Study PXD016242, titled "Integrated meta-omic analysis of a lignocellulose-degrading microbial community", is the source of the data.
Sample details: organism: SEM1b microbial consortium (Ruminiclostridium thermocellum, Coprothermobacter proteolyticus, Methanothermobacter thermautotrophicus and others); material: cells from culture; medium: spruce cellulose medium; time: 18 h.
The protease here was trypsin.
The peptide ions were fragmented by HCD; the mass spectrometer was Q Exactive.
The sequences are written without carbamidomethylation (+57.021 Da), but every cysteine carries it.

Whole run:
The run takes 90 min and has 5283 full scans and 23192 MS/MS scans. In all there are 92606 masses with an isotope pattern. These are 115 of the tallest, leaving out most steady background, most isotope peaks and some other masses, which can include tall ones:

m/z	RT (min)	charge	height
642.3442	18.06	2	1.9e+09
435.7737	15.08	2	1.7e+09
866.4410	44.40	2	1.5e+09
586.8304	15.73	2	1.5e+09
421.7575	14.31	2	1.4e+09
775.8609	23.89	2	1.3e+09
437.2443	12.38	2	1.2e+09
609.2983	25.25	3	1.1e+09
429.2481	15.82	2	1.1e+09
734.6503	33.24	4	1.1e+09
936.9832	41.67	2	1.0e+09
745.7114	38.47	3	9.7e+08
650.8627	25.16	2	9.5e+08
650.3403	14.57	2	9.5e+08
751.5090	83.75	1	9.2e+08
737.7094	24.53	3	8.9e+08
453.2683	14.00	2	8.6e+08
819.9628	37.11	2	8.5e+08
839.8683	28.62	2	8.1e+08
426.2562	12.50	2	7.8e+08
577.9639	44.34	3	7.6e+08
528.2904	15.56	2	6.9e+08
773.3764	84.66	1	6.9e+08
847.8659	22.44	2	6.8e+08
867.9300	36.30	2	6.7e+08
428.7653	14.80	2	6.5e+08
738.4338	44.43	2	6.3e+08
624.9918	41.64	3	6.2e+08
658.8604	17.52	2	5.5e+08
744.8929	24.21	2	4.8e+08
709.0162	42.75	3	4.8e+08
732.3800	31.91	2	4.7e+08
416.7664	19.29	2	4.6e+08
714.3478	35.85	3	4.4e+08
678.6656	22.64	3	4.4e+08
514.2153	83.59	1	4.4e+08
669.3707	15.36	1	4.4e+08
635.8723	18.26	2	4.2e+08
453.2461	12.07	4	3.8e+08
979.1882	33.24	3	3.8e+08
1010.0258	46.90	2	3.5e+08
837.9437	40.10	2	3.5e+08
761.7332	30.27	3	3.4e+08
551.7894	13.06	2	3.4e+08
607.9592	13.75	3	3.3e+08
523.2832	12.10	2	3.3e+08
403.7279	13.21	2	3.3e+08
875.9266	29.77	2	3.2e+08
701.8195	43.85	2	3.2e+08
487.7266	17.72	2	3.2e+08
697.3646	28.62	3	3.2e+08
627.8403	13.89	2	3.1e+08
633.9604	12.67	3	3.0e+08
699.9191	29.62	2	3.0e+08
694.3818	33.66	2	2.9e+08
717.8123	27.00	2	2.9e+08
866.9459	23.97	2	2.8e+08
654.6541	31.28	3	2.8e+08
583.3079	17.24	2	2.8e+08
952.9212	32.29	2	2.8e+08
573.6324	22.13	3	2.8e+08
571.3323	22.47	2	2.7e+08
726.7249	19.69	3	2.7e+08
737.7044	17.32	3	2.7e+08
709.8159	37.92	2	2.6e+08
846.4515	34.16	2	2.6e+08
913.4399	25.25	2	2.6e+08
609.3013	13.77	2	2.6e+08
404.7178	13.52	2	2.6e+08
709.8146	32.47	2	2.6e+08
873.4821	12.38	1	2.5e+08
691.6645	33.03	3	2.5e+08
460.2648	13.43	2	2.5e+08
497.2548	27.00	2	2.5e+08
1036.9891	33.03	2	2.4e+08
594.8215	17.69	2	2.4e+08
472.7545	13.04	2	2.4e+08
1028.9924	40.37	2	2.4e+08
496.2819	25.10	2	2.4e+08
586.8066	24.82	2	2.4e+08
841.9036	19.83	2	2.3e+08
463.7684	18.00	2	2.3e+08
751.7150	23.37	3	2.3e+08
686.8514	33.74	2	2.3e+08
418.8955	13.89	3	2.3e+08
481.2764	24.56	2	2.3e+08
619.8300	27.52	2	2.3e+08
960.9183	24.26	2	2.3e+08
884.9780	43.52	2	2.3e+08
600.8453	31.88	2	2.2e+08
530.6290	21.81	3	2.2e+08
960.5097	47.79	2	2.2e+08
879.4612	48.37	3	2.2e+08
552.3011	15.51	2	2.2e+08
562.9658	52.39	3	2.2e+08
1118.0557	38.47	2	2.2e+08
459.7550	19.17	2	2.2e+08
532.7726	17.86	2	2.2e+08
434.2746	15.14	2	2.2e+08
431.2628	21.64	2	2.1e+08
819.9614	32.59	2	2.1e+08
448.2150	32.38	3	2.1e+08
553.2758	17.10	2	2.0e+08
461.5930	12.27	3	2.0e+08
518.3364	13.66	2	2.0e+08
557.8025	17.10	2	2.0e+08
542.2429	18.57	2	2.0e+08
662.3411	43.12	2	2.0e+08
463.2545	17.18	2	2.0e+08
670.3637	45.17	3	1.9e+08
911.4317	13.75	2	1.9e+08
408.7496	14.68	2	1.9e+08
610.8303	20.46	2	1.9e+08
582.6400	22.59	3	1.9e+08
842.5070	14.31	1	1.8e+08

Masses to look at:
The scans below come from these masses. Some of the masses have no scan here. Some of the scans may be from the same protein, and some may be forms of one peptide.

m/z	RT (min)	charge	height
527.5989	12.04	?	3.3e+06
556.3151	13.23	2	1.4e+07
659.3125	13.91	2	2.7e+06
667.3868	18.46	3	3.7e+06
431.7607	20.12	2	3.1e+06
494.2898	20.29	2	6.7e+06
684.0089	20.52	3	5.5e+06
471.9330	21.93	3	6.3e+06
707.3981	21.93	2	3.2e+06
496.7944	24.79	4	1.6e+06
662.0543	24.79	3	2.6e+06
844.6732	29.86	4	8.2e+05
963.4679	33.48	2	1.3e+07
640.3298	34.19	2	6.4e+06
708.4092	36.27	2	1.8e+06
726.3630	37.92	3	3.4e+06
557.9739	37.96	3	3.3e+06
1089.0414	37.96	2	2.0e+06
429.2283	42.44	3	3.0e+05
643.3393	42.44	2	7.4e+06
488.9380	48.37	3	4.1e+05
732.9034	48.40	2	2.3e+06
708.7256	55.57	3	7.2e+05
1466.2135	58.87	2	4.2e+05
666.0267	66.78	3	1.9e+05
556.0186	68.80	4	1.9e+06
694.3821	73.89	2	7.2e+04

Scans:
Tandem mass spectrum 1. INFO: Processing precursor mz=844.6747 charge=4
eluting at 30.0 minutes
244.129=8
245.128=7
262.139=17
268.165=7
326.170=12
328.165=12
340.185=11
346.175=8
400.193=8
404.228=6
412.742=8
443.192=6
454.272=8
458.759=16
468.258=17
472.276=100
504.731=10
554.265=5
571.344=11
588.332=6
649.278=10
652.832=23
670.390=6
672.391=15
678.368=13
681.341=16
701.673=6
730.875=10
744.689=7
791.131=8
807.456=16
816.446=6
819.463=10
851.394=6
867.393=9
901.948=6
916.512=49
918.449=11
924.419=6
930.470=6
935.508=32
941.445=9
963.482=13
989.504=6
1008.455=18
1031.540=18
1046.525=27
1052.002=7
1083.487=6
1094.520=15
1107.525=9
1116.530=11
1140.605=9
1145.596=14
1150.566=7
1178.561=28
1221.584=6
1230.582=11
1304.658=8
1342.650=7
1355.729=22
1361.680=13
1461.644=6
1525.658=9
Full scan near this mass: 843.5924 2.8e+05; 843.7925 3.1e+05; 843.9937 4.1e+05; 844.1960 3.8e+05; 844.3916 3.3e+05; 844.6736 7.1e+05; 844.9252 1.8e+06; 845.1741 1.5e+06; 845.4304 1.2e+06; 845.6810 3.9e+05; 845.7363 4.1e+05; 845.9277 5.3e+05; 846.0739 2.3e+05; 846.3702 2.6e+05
Ion assignments:
262.139  y2
472.276  y4
571.344  y5
672.391  y6
819.463  y7
916.512  y8
458.759  y8++
1031.540  y9
670.390  b5
807.456  b6
404.228  b6++
935.508  b7
468.258  b7++
1052.002  b18++
701.673  b18+++
1116.530  b19++
744.689  b19+++
1230.582  b21++
244.129  y2-H2O
1107.525  b19-H2O++
1221.584  b21-H2O++
245.128  int(PF)
326.170  int(IDP)
328.165  int(PFT-H2O)
346.175  int(PFT)
Best match: KIEWLHQPPVSGHYEGPM(ox)EIDPFTVPLDK
Certainty: 0.90

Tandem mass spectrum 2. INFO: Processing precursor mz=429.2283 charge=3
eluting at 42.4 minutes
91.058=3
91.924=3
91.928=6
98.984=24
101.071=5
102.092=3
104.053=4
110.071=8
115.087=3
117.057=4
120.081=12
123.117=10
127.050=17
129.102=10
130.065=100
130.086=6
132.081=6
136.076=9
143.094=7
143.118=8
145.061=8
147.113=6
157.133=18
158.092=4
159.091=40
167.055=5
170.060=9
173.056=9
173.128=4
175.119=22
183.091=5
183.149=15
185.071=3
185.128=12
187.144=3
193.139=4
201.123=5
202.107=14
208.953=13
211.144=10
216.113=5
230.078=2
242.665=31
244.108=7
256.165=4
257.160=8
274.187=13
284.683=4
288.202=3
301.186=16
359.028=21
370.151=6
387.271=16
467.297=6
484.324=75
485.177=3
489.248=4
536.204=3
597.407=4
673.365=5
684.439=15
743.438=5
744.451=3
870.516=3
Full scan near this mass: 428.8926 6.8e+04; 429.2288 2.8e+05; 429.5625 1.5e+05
Ion assignments:
175.119  y1
274.187  y2
387.271  y3
484.324  y4
242.665  y4++
597.407  y5
684.439  y6
870.516  y7
173.056  b2
230.078  b3
158.092  y1-NH3
257.160  y2-NH3
467.297  y4-NH3
145.061  a2
159.091  immonium W
Best match: GDGWWSLPIVR
Certainty: 0.99

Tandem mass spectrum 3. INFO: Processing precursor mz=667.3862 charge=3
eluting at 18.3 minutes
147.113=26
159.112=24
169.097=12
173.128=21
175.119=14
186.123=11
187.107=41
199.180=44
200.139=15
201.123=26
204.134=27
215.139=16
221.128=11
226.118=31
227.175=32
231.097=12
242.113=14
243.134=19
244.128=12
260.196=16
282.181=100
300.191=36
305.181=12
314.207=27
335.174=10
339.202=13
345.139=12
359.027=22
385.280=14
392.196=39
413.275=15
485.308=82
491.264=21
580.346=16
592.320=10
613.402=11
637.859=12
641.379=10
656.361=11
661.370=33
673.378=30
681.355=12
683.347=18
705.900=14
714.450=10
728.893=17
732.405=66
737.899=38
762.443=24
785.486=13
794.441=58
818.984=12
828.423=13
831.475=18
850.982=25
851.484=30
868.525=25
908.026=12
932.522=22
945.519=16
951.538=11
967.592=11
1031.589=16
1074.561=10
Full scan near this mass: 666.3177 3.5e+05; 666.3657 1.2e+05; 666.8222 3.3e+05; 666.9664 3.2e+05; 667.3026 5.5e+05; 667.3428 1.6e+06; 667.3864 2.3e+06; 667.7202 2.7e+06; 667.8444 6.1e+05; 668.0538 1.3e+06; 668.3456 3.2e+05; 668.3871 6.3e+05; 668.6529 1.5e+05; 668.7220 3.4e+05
Ion assignments:
147.113  y1
260.196  y2
485.308  y4
613.402  y5
714.450  y6
785.486  y7
932.522  y8
1031.589  y9
580.346  y10++
637.859  y11++
673.378  y12++
737.899  y13++
794.441  y14++
850.982  y15++
187.107  b2
300.191  b3
413.275  b4
868.525  y8-CH4SO
967.592  y9-CH4SO
641.379  y12-CH4SO++
705.900  y13-CH4SO++
728.893  y13-H2O++
762.443  y14-CH4SO++
818.984  y15-CH4SO++
169.097  b2-H2O
282.181  b3-H2O
159.112  a2
385.280  a4
173.128  int(SL-CO)
199.180  int(LL-CO)
201.123  int(SL)
215.139  int(LE-CO)
226.118  int(PQ)
227.175  int(LL)
243.134  int(LE)
244.128  int(DK)
314.207  int(SLL)
339.202  int(PQL)
851.484  y15++ isotope
Best match: VSLLLEADKVM(ox)ATKPQLK
Certainty: 0.99
Probable co-eluting peptide: ASTENVAGIVGMGK/2 at m/z 667.34, with y2 204.134, y3 335.174, y4 392.196, y5 491.264, y7 661.370, y8 732.405, y9 831.475, y10 945.519, y11 1074.561

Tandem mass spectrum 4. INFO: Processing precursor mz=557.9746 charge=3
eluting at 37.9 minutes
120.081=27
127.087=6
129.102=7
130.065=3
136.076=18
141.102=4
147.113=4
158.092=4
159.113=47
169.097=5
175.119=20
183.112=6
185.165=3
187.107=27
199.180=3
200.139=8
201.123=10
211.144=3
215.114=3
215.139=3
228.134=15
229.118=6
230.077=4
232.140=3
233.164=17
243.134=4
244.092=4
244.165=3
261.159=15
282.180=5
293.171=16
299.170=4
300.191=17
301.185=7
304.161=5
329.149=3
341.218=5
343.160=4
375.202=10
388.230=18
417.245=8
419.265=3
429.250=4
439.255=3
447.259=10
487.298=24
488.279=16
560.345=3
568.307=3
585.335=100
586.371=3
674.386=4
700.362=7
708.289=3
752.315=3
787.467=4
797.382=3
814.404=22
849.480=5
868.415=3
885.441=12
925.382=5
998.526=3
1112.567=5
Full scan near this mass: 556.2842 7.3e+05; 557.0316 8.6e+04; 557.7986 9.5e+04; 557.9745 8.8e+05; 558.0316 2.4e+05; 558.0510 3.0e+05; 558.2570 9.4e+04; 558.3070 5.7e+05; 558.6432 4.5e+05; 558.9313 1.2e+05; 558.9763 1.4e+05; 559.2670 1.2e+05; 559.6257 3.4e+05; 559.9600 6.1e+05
Ion assignments:
175.119  y1
304.161  y2
417.245  y3
488.279  y4
585.335  y5
293.171  y5++
700.362  y6
814.404  y7
885.441  y8
998.526  y9
1112.567  y10
201.123  b2
300.191  b3
447.259  b4
560.345  b5
674.386  b6
787.467  b7
158.092  y1-NH3
568.307  y5-NH3
797.382  y7-NH3
868.415  y8-NH3
183.112  b2-H2O
282.180  b3-H2O
429.250  b4-H2O
419.265  a4
141.102  int(PA-CO)
169.097  int(PA)
200.139  int(IN-CO)
215.139  int(IE-CO)
228.134  int(IN)
230.077  int(ND)
233.164  int(FI-CO)
243.134  int(IE)
261.159  int(FI)
299.170  int(NLA)
341.218  int(INL)
375.202  int(FIN)
120.081  immonium F
Best match: TVVFINLANDPAIER
Certainty: 0.75
Next best: anything else 0.25

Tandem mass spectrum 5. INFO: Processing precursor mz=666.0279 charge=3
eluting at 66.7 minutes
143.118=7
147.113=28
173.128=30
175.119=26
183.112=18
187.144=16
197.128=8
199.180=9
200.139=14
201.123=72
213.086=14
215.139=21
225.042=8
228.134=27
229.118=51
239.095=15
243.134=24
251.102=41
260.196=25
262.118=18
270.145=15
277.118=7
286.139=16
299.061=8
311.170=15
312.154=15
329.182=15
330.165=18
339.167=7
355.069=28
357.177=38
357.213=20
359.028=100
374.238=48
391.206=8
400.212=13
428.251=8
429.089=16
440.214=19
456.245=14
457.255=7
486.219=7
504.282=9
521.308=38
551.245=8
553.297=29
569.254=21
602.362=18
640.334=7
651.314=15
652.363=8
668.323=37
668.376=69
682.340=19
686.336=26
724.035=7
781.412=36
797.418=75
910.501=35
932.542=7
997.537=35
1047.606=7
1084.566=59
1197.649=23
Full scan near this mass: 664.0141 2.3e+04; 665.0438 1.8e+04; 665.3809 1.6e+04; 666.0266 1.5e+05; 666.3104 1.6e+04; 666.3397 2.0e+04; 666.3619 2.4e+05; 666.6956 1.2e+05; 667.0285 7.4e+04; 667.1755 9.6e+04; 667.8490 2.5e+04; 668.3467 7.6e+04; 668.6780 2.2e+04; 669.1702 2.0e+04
Ion assignments:
147.113  y1
260.196  y2
374.238  y3
521.308  y4
668.376  y5
797.418  y6
910.501  y7
997.537  y8
1084.566  y9
1197.649  y10
229.118  b2
286.139  b3
357.177  b4
456.245  b5
686.336  b7
357.213  y3-NH3
504.282  y4-NH3
339.167  b4-H2O
668.323  b7-H2O
781.412  b8-H2O
201.123  a2
329.182  a4
428.251  a5
187.144  int(TI-CO)
197.128  int(TI-H2O)
200.139  int(NL-CO)
215.139  int(TI)
228.134  int(NL)
243.134  int(LE)
262.118  int(FN)
277.118  int(EF)
312.154  int(VET-H2O)
330.165  int(VET)
Best match: VEGAVETIISSLEFFNLK
Certainty: 0.99

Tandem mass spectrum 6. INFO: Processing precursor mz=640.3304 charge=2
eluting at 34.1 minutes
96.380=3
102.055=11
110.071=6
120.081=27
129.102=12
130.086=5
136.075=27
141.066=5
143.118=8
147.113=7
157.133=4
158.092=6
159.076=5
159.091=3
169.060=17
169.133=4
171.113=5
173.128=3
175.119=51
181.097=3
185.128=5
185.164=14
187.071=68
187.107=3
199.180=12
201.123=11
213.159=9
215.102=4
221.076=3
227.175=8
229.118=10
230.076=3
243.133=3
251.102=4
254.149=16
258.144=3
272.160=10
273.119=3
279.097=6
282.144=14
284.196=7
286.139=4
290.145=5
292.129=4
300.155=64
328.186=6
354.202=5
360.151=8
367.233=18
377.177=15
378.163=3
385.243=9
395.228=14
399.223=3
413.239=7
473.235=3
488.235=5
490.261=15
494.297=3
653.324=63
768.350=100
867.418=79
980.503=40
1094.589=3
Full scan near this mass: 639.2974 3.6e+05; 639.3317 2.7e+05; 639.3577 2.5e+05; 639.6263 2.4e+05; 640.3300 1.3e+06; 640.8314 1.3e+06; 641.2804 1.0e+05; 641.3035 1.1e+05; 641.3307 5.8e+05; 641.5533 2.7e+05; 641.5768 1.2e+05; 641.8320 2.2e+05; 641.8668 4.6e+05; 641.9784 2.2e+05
Ion assignments:
175.119  y1
290.145  y2
377.177  y3
490.261  y4
653.324  y5
768.350  y6
867.418  y7
980.503  y8
187.071  b2
300.155  b3
413.239  b4
158.092  y1-NH3
273.119  y2-NH3
360.151  y3-NH3
473.235  y4-NH3
169.060  b2-H2O
282.144  b3-H2O
395.228  b4-H2O
494.297  b5-H2O
102.055  a1
159.076  a2
272.160  a3
385.243  a4
143.118  int(GL-CO)
171.113  int(GL)
173.128  int(LS-CO)
185.164  int(LV-CO)
187.107  int(VD-CO)
199.180  int(LL-CO)
201.123  int(LS)
213.159  int(LV)
215.102  int(VD)
227.175  int(LL)
251.102  int(DY-CO)
279.097  int(DY)
284.196  int(GLL)
328.186  int(LVD)
378.163  int(VDY)
136.075  immonium Y
Best match: EGLLVDYLSDR
Certainty: 0.99

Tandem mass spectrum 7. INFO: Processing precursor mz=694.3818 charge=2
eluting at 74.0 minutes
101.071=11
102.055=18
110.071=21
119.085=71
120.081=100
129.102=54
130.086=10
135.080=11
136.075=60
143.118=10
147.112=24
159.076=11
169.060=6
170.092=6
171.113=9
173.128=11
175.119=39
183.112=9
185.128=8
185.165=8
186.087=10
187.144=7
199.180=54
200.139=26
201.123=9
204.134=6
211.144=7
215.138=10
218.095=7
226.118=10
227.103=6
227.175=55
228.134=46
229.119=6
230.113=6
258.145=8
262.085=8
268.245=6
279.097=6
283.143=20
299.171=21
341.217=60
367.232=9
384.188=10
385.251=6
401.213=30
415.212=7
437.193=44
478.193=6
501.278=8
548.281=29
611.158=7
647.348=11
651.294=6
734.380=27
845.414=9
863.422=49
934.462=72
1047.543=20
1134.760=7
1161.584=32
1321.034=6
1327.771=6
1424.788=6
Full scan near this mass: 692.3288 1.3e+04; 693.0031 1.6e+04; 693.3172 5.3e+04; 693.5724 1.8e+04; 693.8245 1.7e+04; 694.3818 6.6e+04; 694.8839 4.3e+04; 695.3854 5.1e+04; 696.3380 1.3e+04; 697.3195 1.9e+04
Ion assignments: no ion series assigned
Best match: none found

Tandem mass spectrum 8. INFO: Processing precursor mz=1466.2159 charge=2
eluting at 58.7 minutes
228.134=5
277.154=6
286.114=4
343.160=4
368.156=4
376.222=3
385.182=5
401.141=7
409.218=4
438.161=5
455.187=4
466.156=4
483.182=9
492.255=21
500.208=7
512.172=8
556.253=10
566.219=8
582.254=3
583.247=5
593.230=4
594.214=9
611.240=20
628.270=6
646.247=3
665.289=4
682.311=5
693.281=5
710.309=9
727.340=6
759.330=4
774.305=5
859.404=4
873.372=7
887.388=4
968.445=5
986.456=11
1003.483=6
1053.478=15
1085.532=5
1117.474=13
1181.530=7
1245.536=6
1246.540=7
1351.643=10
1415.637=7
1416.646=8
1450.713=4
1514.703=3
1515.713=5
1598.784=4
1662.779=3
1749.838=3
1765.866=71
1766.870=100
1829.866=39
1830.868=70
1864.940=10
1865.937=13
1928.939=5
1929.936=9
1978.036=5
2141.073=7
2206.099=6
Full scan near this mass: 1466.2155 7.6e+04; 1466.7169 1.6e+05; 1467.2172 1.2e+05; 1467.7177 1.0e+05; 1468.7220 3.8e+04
Ion assignments:
409.218  y3
556.253  y4
1117.474  y8
1245.536  y10
1415.637  y12
1514.703  y13
1829.866  y16
1928.939  y17
492.255  y4-CH4SO
1053.478  y8-CH4SO
1181.530  y10-CH4SO
1351.643  y12-CH4SO
1450.713  y13-CH4SO
1765.866  y16-CH4SO
1864.940  y17-CH4SO
2141.073  y19-CH4SO
1246.540  y10 isotope
1416.646  y12 isotope
1515.713  y13 isotope
1766.870  y16-CH4SO isotope
1830.868  y16 isotope
1865.937  y17-CH4SO isotope
1929.936  y17 isotope
Best match: VKDNNGVYLVPAFVGLGAPYWDM(ox)YAR
Certainty: 0.80
Next best: anything else 0.20

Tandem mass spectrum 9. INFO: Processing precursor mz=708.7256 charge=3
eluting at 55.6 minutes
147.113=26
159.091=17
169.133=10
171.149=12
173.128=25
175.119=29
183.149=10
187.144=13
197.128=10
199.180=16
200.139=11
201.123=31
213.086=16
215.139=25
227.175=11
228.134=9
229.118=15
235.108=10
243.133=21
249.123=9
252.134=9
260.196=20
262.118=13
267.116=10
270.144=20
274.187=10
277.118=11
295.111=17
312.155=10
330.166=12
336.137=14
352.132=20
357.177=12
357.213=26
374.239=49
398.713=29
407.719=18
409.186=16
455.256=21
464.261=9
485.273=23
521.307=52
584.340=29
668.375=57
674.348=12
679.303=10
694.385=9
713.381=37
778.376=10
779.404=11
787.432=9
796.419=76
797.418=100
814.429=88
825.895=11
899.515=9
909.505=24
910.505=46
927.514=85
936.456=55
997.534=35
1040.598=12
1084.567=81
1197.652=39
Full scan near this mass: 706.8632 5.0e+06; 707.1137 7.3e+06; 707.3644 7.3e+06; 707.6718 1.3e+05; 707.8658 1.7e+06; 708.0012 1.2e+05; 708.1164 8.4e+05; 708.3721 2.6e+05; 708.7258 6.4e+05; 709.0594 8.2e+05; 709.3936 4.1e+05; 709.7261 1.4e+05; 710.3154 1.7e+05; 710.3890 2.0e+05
Compared with scan 5, this peptide measures about 128.09 Da heavier. The peaks in common include that scan's y3, y4, y5, y6, y7, y8, y9 and y10. Moved by the same mass: scan 5's b2 to 357.213 (b3 here), b4 to 485.273 (b5 here), b5 to 584.340 (b6 here), b7 to 814.429 (b8 here).
Ion assignments:
147.113  y1
260.196  y2
374.239  y3
521.307  y4
668.375  y5
797.418  y6
910.505  y7
997.534  y8
1084.567  y9
1197.652  y10
357.213  b3
485.273  b5
584.340  b6
713.381  b7
814.429  b8
407.719  b8++
927.514  b9
464.261  b9++
1040.598  b10
779.404  y6-H2O
796.419  b8-H2O
398.713  b8-H2O++
909.505  b9-H2O
455.256  b9-H2O++
899.515  a9
173.128  int(IS-CO)
187.144  int(TI-CO)
197.128  int(TI-H2O)
199.180  int(II-CO)
200.139  int(NL-CO)
201.123  int(IS)
215.139  int(TI)
227.175  int(II)
228.134  int(NL)
229.118  int(VE)
243.133  int(LE)
249.123  int(EF-CO)
262.118  int(FN)
277.118  int(EF)
312.155  int(VET-H2O)
330.166  int(VET)
357.177  int(VEGA)
409.186  int(FFN)
Best match: KVEGAVETIISSLEFFNLK
Certainty: 0.99

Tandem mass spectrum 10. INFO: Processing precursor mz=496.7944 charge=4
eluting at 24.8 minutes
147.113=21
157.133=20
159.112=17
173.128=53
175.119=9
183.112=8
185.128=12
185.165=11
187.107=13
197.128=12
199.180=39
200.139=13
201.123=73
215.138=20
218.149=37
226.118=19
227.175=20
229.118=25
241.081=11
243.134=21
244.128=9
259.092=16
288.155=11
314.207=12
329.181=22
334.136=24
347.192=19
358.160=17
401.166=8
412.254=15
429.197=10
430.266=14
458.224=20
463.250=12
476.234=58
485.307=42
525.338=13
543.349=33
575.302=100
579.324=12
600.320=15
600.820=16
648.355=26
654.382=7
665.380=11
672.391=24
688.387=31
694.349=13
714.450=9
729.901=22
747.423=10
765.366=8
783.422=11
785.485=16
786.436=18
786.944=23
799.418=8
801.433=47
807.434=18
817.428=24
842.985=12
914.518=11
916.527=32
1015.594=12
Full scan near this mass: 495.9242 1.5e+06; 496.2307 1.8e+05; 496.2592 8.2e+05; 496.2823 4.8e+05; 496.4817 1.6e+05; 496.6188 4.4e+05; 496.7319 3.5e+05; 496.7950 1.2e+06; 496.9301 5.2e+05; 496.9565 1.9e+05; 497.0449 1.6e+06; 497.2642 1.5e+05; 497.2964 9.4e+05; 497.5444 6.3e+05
Against scan 3, this peptide measures about 15.99 Da lighter. Recurring here: scan 3's b2, y1, y4, y6 and y7. Shifted by that mass, divided by the ion's charge: that scan's y8 to 916.527, y9 to 1015.594, y12++ to 665.380, y13++ to 729.901, y14++ to 786.436.
Ion assignments:
147.113  y1
485.307  y4
714.450  y6
785.485  y7
916.527  y8
1015.594  y9
665.380  y12++
729.901  y13++
786.436  y14++
842.985  y15++
187.107  b2
159.112  a2
786.944  y14++ isotope
Best match: VSLLLEADKVMATKPQLK
Certainty: 0.99
Probable co-eluting peptide: KTLSLEEIVEEAK/3 at m/z 496.94, with y2 218.149, y3 347.192, b4 430.266, y4 476.234, b5 543.349, y5 575.302, b6 672.391, y6 688.387, b7 801.433, y7 817.428, b8 914.518

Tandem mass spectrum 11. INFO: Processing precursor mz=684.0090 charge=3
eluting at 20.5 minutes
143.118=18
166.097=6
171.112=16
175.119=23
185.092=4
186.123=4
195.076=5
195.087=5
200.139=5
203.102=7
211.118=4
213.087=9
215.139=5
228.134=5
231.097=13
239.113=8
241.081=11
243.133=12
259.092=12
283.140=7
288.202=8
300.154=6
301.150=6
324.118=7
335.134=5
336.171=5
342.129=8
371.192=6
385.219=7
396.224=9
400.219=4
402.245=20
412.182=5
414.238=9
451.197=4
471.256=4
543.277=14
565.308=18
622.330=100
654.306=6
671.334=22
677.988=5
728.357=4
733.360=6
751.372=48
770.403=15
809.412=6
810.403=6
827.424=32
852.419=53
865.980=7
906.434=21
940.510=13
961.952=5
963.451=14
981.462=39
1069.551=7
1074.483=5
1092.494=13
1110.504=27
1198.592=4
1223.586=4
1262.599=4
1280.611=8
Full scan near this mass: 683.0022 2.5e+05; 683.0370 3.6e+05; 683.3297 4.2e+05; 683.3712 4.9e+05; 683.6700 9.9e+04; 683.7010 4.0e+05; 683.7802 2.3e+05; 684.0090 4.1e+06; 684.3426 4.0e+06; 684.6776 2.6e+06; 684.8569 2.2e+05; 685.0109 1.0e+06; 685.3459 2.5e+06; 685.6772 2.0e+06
Ion assignments:
175.119  y1
288.202  y2
402.245  y3
565.308  y4
622.330  y5
751.372  y6
852.419  y7
981.462  y8
1110.504  y9
1223.586  y10
1280.611  y11
301.150  b3
414.238  b4
543.277  b5
671.334  b6
336.171  b6++
770.403  b7
827.424  b8
940.510  b9
1069.551  b10
1198.592  b11
385.219  y3-NH3
733.360  y6-H2O
963.451  y8-H2O
1092.494  y9-H2O
1262.599  y11-H2O
283.140  b3-H2O
396.224  b4-H2O
654.306  b6-NH3
809.412  b8-H2O
810.403  b8-NH3
143.118  int(GL-CO)
171.112  int(GL)
186.123  int(GK)
200.139  int(QV-CO)
203.102  int(ET-CO)
213.087  int(ET-H2O)
215.139  int(LE-CO)
228.134  int(QV)
231.097  int(ET)
241.081  int(EE-H2O)
243.133  int(LE)
259.092  int(EE)
300.154  int(GLE)
335.134  int(GYN)
371.192  int(LEQ)
Best match: DGKLEQVGLEETEGYNLR
Certainty: 0.99

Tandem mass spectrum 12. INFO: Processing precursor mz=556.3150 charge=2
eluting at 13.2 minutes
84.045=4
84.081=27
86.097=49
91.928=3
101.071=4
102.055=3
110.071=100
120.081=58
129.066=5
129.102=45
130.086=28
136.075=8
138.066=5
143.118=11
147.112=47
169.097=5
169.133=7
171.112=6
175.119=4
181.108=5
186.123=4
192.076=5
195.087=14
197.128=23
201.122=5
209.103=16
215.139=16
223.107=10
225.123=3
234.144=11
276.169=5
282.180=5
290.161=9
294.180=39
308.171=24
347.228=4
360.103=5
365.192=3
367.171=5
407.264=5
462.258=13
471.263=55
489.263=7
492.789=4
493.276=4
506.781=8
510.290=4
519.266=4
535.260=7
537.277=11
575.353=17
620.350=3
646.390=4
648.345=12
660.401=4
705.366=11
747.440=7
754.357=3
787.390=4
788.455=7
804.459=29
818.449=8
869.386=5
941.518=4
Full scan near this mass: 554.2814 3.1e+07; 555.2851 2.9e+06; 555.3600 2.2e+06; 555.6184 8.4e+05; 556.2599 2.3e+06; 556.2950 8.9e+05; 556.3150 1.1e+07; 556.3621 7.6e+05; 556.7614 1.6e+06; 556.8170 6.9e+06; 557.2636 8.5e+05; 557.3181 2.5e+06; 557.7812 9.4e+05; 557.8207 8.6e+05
Ion assignments:
147.112  y1
294.180  y2
407.264  y3
575.353  y5
646.390  y6
747.440  y7
804.459  y8
941.518  y9
471.263  y9++
506.781  y10++
171.112  b2
308.171  b3
365.192  b4
537.277  b6
705.366  b8
818.449  b9
129.102  y1-H2O
130.086  y1-NH3
276.169  y2-H2O
462.258  y9-H2O++
290.161  b3-H2O
519.266  b6-H2O
143.118  a2
169.097  int(AP)
181.108  int(AH-CO)
195.087  int(HG)
209.103  int(AH)
282.180  int(PAL)
367.171  int(AHGT)
84.081  immonium K-NH3
86.097  immonium L/I
110.071  immonium H
120.081  immonium F
Best match: VAHGTAPALFK
Certainty: 0.99

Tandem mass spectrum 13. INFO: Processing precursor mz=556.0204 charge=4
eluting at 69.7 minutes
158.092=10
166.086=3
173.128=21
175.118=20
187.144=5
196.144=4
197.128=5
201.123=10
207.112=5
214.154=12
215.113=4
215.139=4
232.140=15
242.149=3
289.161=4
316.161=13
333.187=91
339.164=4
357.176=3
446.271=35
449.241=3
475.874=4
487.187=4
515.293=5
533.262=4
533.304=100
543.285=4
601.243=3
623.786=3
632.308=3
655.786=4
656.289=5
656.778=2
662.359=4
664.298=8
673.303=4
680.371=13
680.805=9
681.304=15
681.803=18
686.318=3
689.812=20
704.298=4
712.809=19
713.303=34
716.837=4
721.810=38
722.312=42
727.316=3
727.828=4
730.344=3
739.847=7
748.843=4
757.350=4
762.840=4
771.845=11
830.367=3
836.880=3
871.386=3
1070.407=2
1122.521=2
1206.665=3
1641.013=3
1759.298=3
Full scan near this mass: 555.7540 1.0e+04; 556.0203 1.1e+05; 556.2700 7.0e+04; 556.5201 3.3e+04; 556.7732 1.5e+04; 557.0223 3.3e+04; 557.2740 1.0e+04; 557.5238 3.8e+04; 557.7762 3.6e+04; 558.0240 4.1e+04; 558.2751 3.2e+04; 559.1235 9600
Ion assignments: no ion series assigned
Best match: none found

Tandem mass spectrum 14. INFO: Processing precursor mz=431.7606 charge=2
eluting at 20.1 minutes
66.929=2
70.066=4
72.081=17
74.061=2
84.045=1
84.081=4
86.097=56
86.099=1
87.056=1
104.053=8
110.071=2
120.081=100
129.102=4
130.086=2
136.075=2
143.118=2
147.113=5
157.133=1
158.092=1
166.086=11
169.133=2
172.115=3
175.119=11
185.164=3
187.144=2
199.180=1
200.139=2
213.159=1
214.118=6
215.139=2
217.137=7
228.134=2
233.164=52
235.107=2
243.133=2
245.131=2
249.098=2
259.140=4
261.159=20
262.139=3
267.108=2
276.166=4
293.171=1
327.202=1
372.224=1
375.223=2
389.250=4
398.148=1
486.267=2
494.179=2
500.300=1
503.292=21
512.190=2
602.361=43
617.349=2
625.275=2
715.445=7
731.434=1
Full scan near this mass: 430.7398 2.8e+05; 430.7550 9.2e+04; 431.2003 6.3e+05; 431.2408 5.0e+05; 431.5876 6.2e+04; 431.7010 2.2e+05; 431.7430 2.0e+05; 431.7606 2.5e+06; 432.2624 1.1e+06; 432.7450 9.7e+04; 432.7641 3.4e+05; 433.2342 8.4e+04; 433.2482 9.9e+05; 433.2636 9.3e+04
Ion assignments:
175.119  y1
276.166  y2
389.250  y3
503.292  y4
602.361  y5
715.445  y6
261.159  b2
158.092  y1-NH3
259.140  y2-NH3
372.224  y3-NH3
486.267  y4-NH3
293.171  y5-NH3++
233.164  a2
185.164  int(LV-CO)
187.144  int(IT-CO)
200.139  int(NI-CO)
213.159  int(LV)
214.118  int(VN)
215.139  int(IT)
228.134  int(NI)
327.202  int(LVN)
72.081  immonium V
74.061  immonium T
86.097  immonium L/I
87.056  immonium N
120.081  immonium F
Best match: FLVNITR
Certainty: 0.95

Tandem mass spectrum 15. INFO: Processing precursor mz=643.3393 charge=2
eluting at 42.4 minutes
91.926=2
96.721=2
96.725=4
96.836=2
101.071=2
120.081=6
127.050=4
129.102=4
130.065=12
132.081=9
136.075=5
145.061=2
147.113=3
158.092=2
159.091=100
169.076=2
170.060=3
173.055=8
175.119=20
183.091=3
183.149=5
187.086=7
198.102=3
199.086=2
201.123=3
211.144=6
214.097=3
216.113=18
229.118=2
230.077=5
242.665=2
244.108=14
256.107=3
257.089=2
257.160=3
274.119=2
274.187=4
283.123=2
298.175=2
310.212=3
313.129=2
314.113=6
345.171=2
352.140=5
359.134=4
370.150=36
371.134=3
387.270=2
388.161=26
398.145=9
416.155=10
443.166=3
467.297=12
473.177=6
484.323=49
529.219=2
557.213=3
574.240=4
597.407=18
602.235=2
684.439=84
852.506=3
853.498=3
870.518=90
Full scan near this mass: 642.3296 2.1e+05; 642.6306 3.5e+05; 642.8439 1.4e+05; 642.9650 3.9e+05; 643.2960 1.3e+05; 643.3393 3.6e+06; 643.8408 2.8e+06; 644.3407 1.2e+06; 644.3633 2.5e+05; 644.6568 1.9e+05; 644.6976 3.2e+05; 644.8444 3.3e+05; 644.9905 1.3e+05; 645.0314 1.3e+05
The same neutral mass as scan 2, at another charge and at about the same time. Shared peaks include scan 2's b3, y1, y2, y3, y4, y5, y6 and y7.
Ion assignments:
175.119  y1
274.187  y2
387.270  y3
484.323  y4
597.407  y5
684.439  y6
870.518  y7
173.055  b2
230.077  b3
416.155  b4
602.235  b5
158.092  y1-NH3
257.160  y2-NH3
467.297  y4-NH3
852.506  y7-H2O
853.498  y7-NH3
398.145  b4-H2O
145.061  a2
388.161  a4
574.240  a5
183.149  int(LP-CO)
201.123  int(SL)
211.144  int(LP)
216.113  int(GW-CO)
244.108  int(GW)
256.107  int(WS-H2O)
274.119  int(WS)
298.175  int(SLP)
310.212  int(PIV)
359.134  int(DGW)
159.091  immonium W
Best match: GDGWWSLPIVR
Certainty: 0.99

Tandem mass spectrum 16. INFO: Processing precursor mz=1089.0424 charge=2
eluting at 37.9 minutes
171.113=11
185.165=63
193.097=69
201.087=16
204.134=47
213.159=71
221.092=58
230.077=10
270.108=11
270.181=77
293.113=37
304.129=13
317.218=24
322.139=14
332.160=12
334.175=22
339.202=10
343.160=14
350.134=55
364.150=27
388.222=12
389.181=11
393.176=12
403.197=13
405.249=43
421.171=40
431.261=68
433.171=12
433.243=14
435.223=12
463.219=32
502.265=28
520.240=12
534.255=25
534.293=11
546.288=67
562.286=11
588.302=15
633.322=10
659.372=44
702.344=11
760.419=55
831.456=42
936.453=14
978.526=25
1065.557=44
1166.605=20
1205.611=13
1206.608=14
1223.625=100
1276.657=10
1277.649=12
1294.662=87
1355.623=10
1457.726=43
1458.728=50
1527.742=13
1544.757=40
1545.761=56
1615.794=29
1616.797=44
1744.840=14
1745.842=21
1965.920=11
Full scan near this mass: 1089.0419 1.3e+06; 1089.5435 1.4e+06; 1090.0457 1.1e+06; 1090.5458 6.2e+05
Ion assignments:
204.134  y2
317.218  y3
431.261  y4
546.288  y5
659.372  y6
760.419  y7
831.456  y8
978.526  y9
1065.557  y10
1166.605  y11
1223.625  y12
1294.662  y13
1457.726  y14
1544.757  y15
1615.794  y16
1744.840  y17
213.159  b2
270.181  b3
433.243  b4
562.286  b5
633.322  b6
1205.611  y12-H2O
1206.608  y12-NH3
1276.657  y13-H2O
1527.742  y15-NH3
702.344  b7-H2O
936.453  b9-H2O
185.165  a2
405.249  a4
534.293  a5
171.113  int(LG)
193.097  int(GY-CO)
201.087  int(EA)
221.092  int(GY)
230.077  int(DN)
293.113  int(YE)
304.129  int(ASY-H2O)
322.139  int(ASY)
334.175  int(LGY)
343.160  int(LDN)
350.134  int(GYE)
364.150  int(YEA)
393.176  int(ASYA)
421.171  int(GYEA)
463.219  int(LGYE)
1458.728  y14 isotope
1545.761  y15 isotope
1616.797  y16 isotope
1745.842  y17 isotope
Best match: VLGYEASYAGTSFATLDNLGK
Certainty: 0.99

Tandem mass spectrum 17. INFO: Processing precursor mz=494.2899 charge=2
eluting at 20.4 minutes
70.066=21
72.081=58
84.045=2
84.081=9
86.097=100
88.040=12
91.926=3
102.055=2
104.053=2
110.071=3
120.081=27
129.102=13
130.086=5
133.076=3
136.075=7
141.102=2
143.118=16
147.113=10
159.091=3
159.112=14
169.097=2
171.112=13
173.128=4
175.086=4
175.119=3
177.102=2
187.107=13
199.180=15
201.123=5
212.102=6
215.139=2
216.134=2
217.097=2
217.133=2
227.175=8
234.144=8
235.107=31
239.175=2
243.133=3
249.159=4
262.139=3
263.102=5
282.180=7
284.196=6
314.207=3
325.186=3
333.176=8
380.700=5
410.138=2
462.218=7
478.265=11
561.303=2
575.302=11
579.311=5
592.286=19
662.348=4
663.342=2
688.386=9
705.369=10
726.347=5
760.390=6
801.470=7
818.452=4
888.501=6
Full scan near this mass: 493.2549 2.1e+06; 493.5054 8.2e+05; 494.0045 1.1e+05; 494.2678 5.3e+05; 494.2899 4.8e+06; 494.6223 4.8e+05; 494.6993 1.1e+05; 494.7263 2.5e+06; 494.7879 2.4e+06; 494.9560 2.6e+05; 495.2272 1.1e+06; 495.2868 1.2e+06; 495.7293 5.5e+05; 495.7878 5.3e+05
Ion assignments:
147.113  y1
262.139  y2
333.176  y3
462.218  y4
575.302  y5
688.386  y6
801.470  y7
888.501  y8
187.107  b2
129.102  y1-H2O
130.086  y1-NH3
169.097  b2-H2O
282.180  b3-H2O
159.112  a2
173.128  int(SL-CO)
199.180  int(LL-CO)
201.123  int(SL)
215.139  int(LE-CO)
227.175  int(LL)
243.133  int(LE)
314.207  int(SLL)
72.081  immonium V
84.045  immonium E-H2O
84.081  immonium K-NH3
86.097  immonium L/I
88.040  immonium D
102.055  immonium E
Best match: VSLLLEADK
Certainty: 0.99

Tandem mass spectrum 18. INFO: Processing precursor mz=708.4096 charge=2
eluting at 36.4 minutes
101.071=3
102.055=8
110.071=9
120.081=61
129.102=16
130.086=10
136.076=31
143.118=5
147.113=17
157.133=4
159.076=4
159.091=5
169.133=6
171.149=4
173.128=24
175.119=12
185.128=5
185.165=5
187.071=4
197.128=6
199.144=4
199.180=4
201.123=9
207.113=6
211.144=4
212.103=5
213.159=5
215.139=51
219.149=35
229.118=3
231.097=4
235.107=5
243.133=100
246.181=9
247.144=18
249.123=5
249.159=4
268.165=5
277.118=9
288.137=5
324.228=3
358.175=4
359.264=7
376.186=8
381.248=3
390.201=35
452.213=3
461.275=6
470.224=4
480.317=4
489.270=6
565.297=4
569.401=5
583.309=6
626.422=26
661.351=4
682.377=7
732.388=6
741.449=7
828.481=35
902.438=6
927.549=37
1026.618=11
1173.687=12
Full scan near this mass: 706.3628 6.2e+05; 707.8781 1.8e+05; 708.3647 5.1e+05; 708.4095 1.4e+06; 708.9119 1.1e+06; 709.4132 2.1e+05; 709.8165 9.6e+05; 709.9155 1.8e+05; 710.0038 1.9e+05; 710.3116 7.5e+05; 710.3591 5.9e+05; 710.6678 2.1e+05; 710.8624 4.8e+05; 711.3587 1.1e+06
Ion assignments:
147.113  y1
246.181  y2
359.264  y3
569.401  y5
626.422  y6
741.449  y7
828.481  y8
927.549  y9
1026.618  y10
1173.687  y11
243.133  b2
390.201  b3
489.270  b4
129.102  y1-H2O
130.086  y1-NH3
215.139  a2
461.275  a4
171.149  int(VV-CO)
185.165  int(LV-CO)
199.144  int(VV)
211.144  int(PL)
213.159  int(LV)
219.149  int(FV-CO)
247.144  int(FV)
249.123  int(EF-CO)
268.165  int(GPL)
277.118  int(EF)
324.228  int(PLL)
358.175  int(EFV-H2O)
376.186  int(EFV)
381.248  int(GPLL)
102.055  immonium E
120.081  immonium F
Best match: IEFVVSDGPLLVK
Certainty: 0.99

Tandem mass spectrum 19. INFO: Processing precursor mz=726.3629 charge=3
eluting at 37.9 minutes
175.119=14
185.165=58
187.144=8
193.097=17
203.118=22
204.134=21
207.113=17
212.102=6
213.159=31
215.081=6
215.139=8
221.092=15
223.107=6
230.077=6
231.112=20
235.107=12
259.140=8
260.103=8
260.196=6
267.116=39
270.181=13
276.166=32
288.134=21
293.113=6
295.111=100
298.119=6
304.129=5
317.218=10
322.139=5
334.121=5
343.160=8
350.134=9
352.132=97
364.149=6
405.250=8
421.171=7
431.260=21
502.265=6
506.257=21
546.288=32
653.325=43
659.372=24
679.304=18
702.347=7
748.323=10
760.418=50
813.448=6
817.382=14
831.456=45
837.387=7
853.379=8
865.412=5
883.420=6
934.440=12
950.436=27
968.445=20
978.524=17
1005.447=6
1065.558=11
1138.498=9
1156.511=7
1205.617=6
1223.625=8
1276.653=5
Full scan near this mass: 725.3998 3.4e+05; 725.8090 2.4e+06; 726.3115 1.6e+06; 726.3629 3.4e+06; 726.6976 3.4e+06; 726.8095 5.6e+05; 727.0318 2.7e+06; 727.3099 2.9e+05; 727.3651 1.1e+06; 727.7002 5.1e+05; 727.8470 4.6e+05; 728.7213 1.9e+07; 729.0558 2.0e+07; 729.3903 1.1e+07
Same neutral mass as scan 16, at another charge and at about the same time. The peaks in common include scan 16's y4, y5, y6, y7, y8, y9, y10 and y12.
Ion assignments:
204.134  y2
317.218  y3
431.260  y4
546.288  y5
659.372  y6
760.418  y7
831.456  y8
978.524  y9
1065.558  y10
1223.625  y12
213.159  b2
270.181  b3
883.420  b8
813.448  y8-H2O
1205.617  y12-H2O
1276.653  y13-H2O
702.347  b7-H2O
865.412  b8-H2O
185.165  a2
304.129  int(ASY-H2O)
322.139  int(ASY)
343.160  int(LDN)
350.134  int(GYE)
364.149  int(YEA)
421.171  int(GYEA)
Best match: VLGYEASYAGTSFATLDNLGK
Certainty: 0.99

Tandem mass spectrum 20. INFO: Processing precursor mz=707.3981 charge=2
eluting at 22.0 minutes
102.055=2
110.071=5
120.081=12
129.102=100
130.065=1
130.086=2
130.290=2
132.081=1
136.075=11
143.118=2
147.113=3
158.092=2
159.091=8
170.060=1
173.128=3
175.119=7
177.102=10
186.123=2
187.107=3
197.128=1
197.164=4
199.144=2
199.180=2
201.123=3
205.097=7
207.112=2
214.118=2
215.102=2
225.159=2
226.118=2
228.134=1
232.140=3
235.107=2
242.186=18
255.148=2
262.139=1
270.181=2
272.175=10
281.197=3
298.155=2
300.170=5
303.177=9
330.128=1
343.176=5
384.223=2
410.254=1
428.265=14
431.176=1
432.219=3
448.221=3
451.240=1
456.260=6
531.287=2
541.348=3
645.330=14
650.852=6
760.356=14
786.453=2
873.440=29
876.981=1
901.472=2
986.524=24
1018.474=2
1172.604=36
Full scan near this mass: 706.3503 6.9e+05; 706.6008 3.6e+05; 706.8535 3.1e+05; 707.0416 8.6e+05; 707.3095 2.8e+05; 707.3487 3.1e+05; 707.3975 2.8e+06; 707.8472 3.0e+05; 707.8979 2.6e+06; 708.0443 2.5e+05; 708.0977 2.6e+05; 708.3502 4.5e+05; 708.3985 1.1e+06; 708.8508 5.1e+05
Ion assignments:
175.119  y1
303.177  y3
432.219  y4
531.287  y5
645.330  y6
760.356  y7
873.440  y8
986.524  y9
1172.604  y10
650.852  y11++
242.186  b2
428.265  b3
541.348  b4
158.092  y1-NH3
225.159  b2-NH3
410.254  b3-H2O
186.123  int(NV-CO)
214.118  int(NV)
272.175  int(WI-CO)
300.170  int(WI)
102.055  immonium E
159.091  immonium W
Best match: IKWILDNVEGAR
Certainty: 0.99

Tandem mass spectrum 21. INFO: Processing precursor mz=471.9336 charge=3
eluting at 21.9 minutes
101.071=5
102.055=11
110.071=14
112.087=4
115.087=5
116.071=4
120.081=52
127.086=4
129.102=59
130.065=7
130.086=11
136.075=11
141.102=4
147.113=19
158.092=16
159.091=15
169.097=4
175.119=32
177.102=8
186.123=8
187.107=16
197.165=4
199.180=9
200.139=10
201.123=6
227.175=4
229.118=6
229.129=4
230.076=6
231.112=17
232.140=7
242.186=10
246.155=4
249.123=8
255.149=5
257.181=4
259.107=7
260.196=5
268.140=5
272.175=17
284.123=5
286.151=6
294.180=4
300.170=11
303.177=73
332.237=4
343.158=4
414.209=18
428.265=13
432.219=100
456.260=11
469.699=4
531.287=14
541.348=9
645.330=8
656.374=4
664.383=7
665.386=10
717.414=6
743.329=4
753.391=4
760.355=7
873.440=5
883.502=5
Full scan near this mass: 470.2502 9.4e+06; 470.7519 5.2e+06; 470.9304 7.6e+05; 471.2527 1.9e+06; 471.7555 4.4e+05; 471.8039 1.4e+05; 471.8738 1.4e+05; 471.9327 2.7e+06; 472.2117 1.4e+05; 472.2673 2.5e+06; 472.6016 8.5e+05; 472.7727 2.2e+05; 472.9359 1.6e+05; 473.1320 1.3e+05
Same neutral mass as scan 20, in a different charge state and at about the same time. The peaks in common include that scan's b4, y1, y3, y4, y5, y6, y7 and y8.
Ion assignments:
175.119  y1
246.155  y2
303.177  y3
432.219  y4
531.287  y5
645.330  y6
760.355  y7
873.440  y8
242.186  b2
428.265  b3
541.348  b4
883.502  b7
158.092  y1-NH3
229.129  y2-NH3
286.151  y3-NH3
414.209  y4-H2O
743.329  y7-NH3
199.180  int(IL-CO)
201.123  int(LD-CO)
227.175  int(IL)
229.118  int(LD)
230.076  int(DN)
272.175  int(WI-CO)
300.170  int(WI)
343.158  int(LDN)
102.055  immonium E
112.087  immonium R-NH3
159.091  immonium W
Best match: IKWILDNVEGAR
Certainty: 0.98

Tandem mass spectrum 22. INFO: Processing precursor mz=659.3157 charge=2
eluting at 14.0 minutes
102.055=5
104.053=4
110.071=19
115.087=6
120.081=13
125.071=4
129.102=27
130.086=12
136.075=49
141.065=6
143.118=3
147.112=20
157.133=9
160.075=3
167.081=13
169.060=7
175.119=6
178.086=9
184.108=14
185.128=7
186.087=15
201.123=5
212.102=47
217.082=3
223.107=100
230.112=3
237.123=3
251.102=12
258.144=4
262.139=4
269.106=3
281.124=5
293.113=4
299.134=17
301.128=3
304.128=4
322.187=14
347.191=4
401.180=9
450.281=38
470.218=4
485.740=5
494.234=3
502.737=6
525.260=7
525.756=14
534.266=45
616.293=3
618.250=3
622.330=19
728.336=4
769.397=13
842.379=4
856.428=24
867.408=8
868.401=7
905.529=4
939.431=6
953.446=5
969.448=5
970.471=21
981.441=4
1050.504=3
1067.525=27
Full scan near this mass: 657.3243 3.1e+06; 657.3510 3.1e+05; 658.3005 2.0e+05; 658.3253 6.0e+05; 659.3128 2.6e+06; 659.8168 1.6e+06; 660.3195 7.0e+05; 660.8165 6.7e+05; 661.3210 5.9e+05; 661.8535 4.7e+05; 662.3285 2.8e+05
Ion assignments:
147.112  y1
450.281  y3
622.330  y5
769.397  y6
856.428  y7
970.471  y8
485.740  y8++
1067.525  y9
534.266  y9++
251.102  b2
129.102  y1-H2O
130.086  y1-NH3
953.446  y8-NH3
1050.504  y9-NH3
525.260  y9-H2O++
525.756  y9-NH3++
223.107  a2
184.108  int(PN-CO)
212.102  int(PN)
281.124  int(PNS-H2O)
299.134  int(PNS)
618.250  int(PNSFGD)
120.081  immonium F
136.075  immonium Y
Best match: SYPNSFGDFRK
Certainty: 0.99

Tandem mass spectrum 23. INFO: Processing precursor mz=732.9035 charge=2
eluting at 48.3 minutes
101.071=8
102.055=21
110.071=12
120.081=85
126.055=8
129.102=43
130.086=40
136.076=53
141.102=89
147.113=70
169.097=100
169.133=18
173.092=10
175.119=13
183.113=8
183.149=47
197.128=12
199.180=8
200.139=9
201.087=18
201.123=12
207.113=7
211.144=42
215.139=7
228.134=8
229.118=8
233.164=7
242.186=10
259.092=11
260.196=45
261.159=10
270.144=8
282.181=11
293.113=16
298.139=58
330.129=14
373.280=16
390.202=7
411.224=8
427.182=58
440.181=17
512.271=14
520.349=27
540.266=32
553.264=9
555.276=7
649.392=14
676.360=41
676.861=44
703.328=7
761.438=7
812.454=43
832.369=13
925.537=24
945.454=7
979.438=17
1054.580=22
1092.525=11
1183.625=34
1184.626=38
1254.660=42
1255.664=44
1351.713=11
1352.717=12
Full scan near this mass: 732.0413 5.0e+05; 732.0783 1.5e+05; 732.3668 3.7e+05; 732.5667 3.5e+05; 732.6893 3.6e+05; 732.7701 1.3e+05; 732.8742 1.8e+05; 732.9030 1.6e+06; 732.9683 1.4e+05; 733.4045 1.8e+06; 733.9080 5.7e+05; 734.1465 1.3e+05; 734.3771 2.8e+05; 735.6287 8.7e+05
Ion assignments:
147.113  y1
260.196  y2
373.280  y3
520.349  y4
649.392  y5
812.454  y6
925.537  y7
1054.580  y8
1183.625  y9
1254.660  y10
1351.713  y11
676.360  y11++
211.144  b2
282.181  b3
411.224  b4
540.266  b5
945.454  b8
1092.525  b9
129.102  y1-H2O
130.086  y1-NH3
242.186  y2-H2O
183.149  a2
512.271  a5
141.102  int(PA-CO)
169.097  int(PA)
173.092  int(AE-CO)
201.087  int(AE)
233.164  int(FL-CO)
259.092  int(EE)
261.159  int(FL)
293.113  int(YE)
298.139  int(PAE)
330.129  int(AEE)
390.202  int(EFL)
427.182  int(PAEE)
440.181  int(YEF)
553.264  int(IYEF)
703.328  int(PAEEIY)
102.055  immonium E
120.081  immonium F
136.076  immonium Y
676.861  y11++ isotope
1184.626  y9 isotope
1255.664  y10 isotope
1352.717  y11 isotope
Best match: IPAEEIYEFLLK
Certainty: 0.99

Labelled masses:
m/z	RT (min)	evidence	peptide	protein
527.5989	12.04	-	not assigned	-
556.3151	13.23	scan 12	VAHGTAPALFK	LmbIH (B5Y6N6)
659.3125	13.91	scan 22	SYPNSFGDFRK	LmbIH (B5Y6N6)
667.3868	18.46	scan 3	VSLLLEADKVM(ox)ATKPQLK	LmbIH (B5Y6N6)
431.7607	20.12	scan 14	FLVNITR	non-specific serine/threonine protein kinase (A3DCY1)
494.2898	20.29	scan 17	VSLLLEADK	LmbIH (B5Y6N6)
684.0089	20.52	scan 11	DGKLEQVGLEETEGYNLR	LmbIH (B5Y6N6)
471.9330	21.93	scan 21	IKWILDNVEGAR	glpK
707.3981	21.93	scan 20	IKWILDNVEGAR	glpK
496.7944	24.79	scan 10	VSLLLEADKVMATKPQLK	LmbIH (B5Y6N6)
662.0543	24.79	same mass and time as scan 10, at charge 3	VSLLLEADKVMATKPQLK	LmbIH (B5Y6N6)
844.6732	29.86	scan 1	KIEWLHQPPVSGHYEGPM(ox)EIDPFTVPLDK	LmbIH (B5Y6N6)
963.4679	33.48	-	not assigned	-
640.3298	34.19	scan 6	EGLLVDYLSDR	LmbIH (B5Y6N6)
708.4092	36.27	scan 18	IEFVVSDGPLLVK	non-specific serine/threonine protein kinase (A3DCY1)
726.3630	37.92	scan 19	VLGYEASYAGTSFATLDNLGK	LmbIH (B5Y6N6)
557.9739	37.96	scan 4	TVVFINLANDPAIER (uncertain)	-
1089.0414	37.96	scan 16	VLGYEASYAGTSFATLDNLGK	LmbIH (B5Y6N6)
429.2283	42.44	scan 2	GDGWWSLPIVR	LmbIH (B5Y6N6)
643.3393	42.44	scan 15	GDGWWSLPIVR	LmbIH (B5Y6N6)
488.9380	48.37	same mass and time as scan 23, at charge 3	IPAEEIYEFLLK	gltX
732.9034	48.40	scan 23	IPAEEIYEFLLK	gltX
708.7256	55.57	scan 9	KVEGAVETIISSLEFFNLK	gltX
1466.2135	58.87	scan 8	VKDNNGVYLVPAFVGLGAPYWDM(ox)YAR (uncertain)	glpK, if the peptide is right
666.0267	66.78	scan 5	VEGAVETIISSLEFFNLK	gltX
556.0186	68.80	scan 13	not assigned	-
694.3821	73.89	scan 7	not assigned	-

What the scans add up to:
- Scans 1, 2, 3, 6, 10, 11, 12, 15, 16, 17, 19 and 22: 9 peptides of LmbIH (COPRO5265_0061, B5Y6N6, Coprothermobacter proteolyticus). These scans cover residues 28-45, 84-112, 114-131, 179-189, 251-271, 311-321, 337-347 and 451-461 of its 469 residues.
- Scans 5, 9 and 23: 3 peptides of Glutamate--tRNA ligase (gltX, A3DD54, Acetivibrio thermocellus). These scans cover residues 82-100 and 374-385 of its 546 residues.
- Scans 14 and 18: 2 peptides of non-specific serine/threonine protein kinase (Cthe_0574, A3DCY1, Acetivibrio thermocellus). These scans cover residues 418-430 and 586-592 of its 703 residues.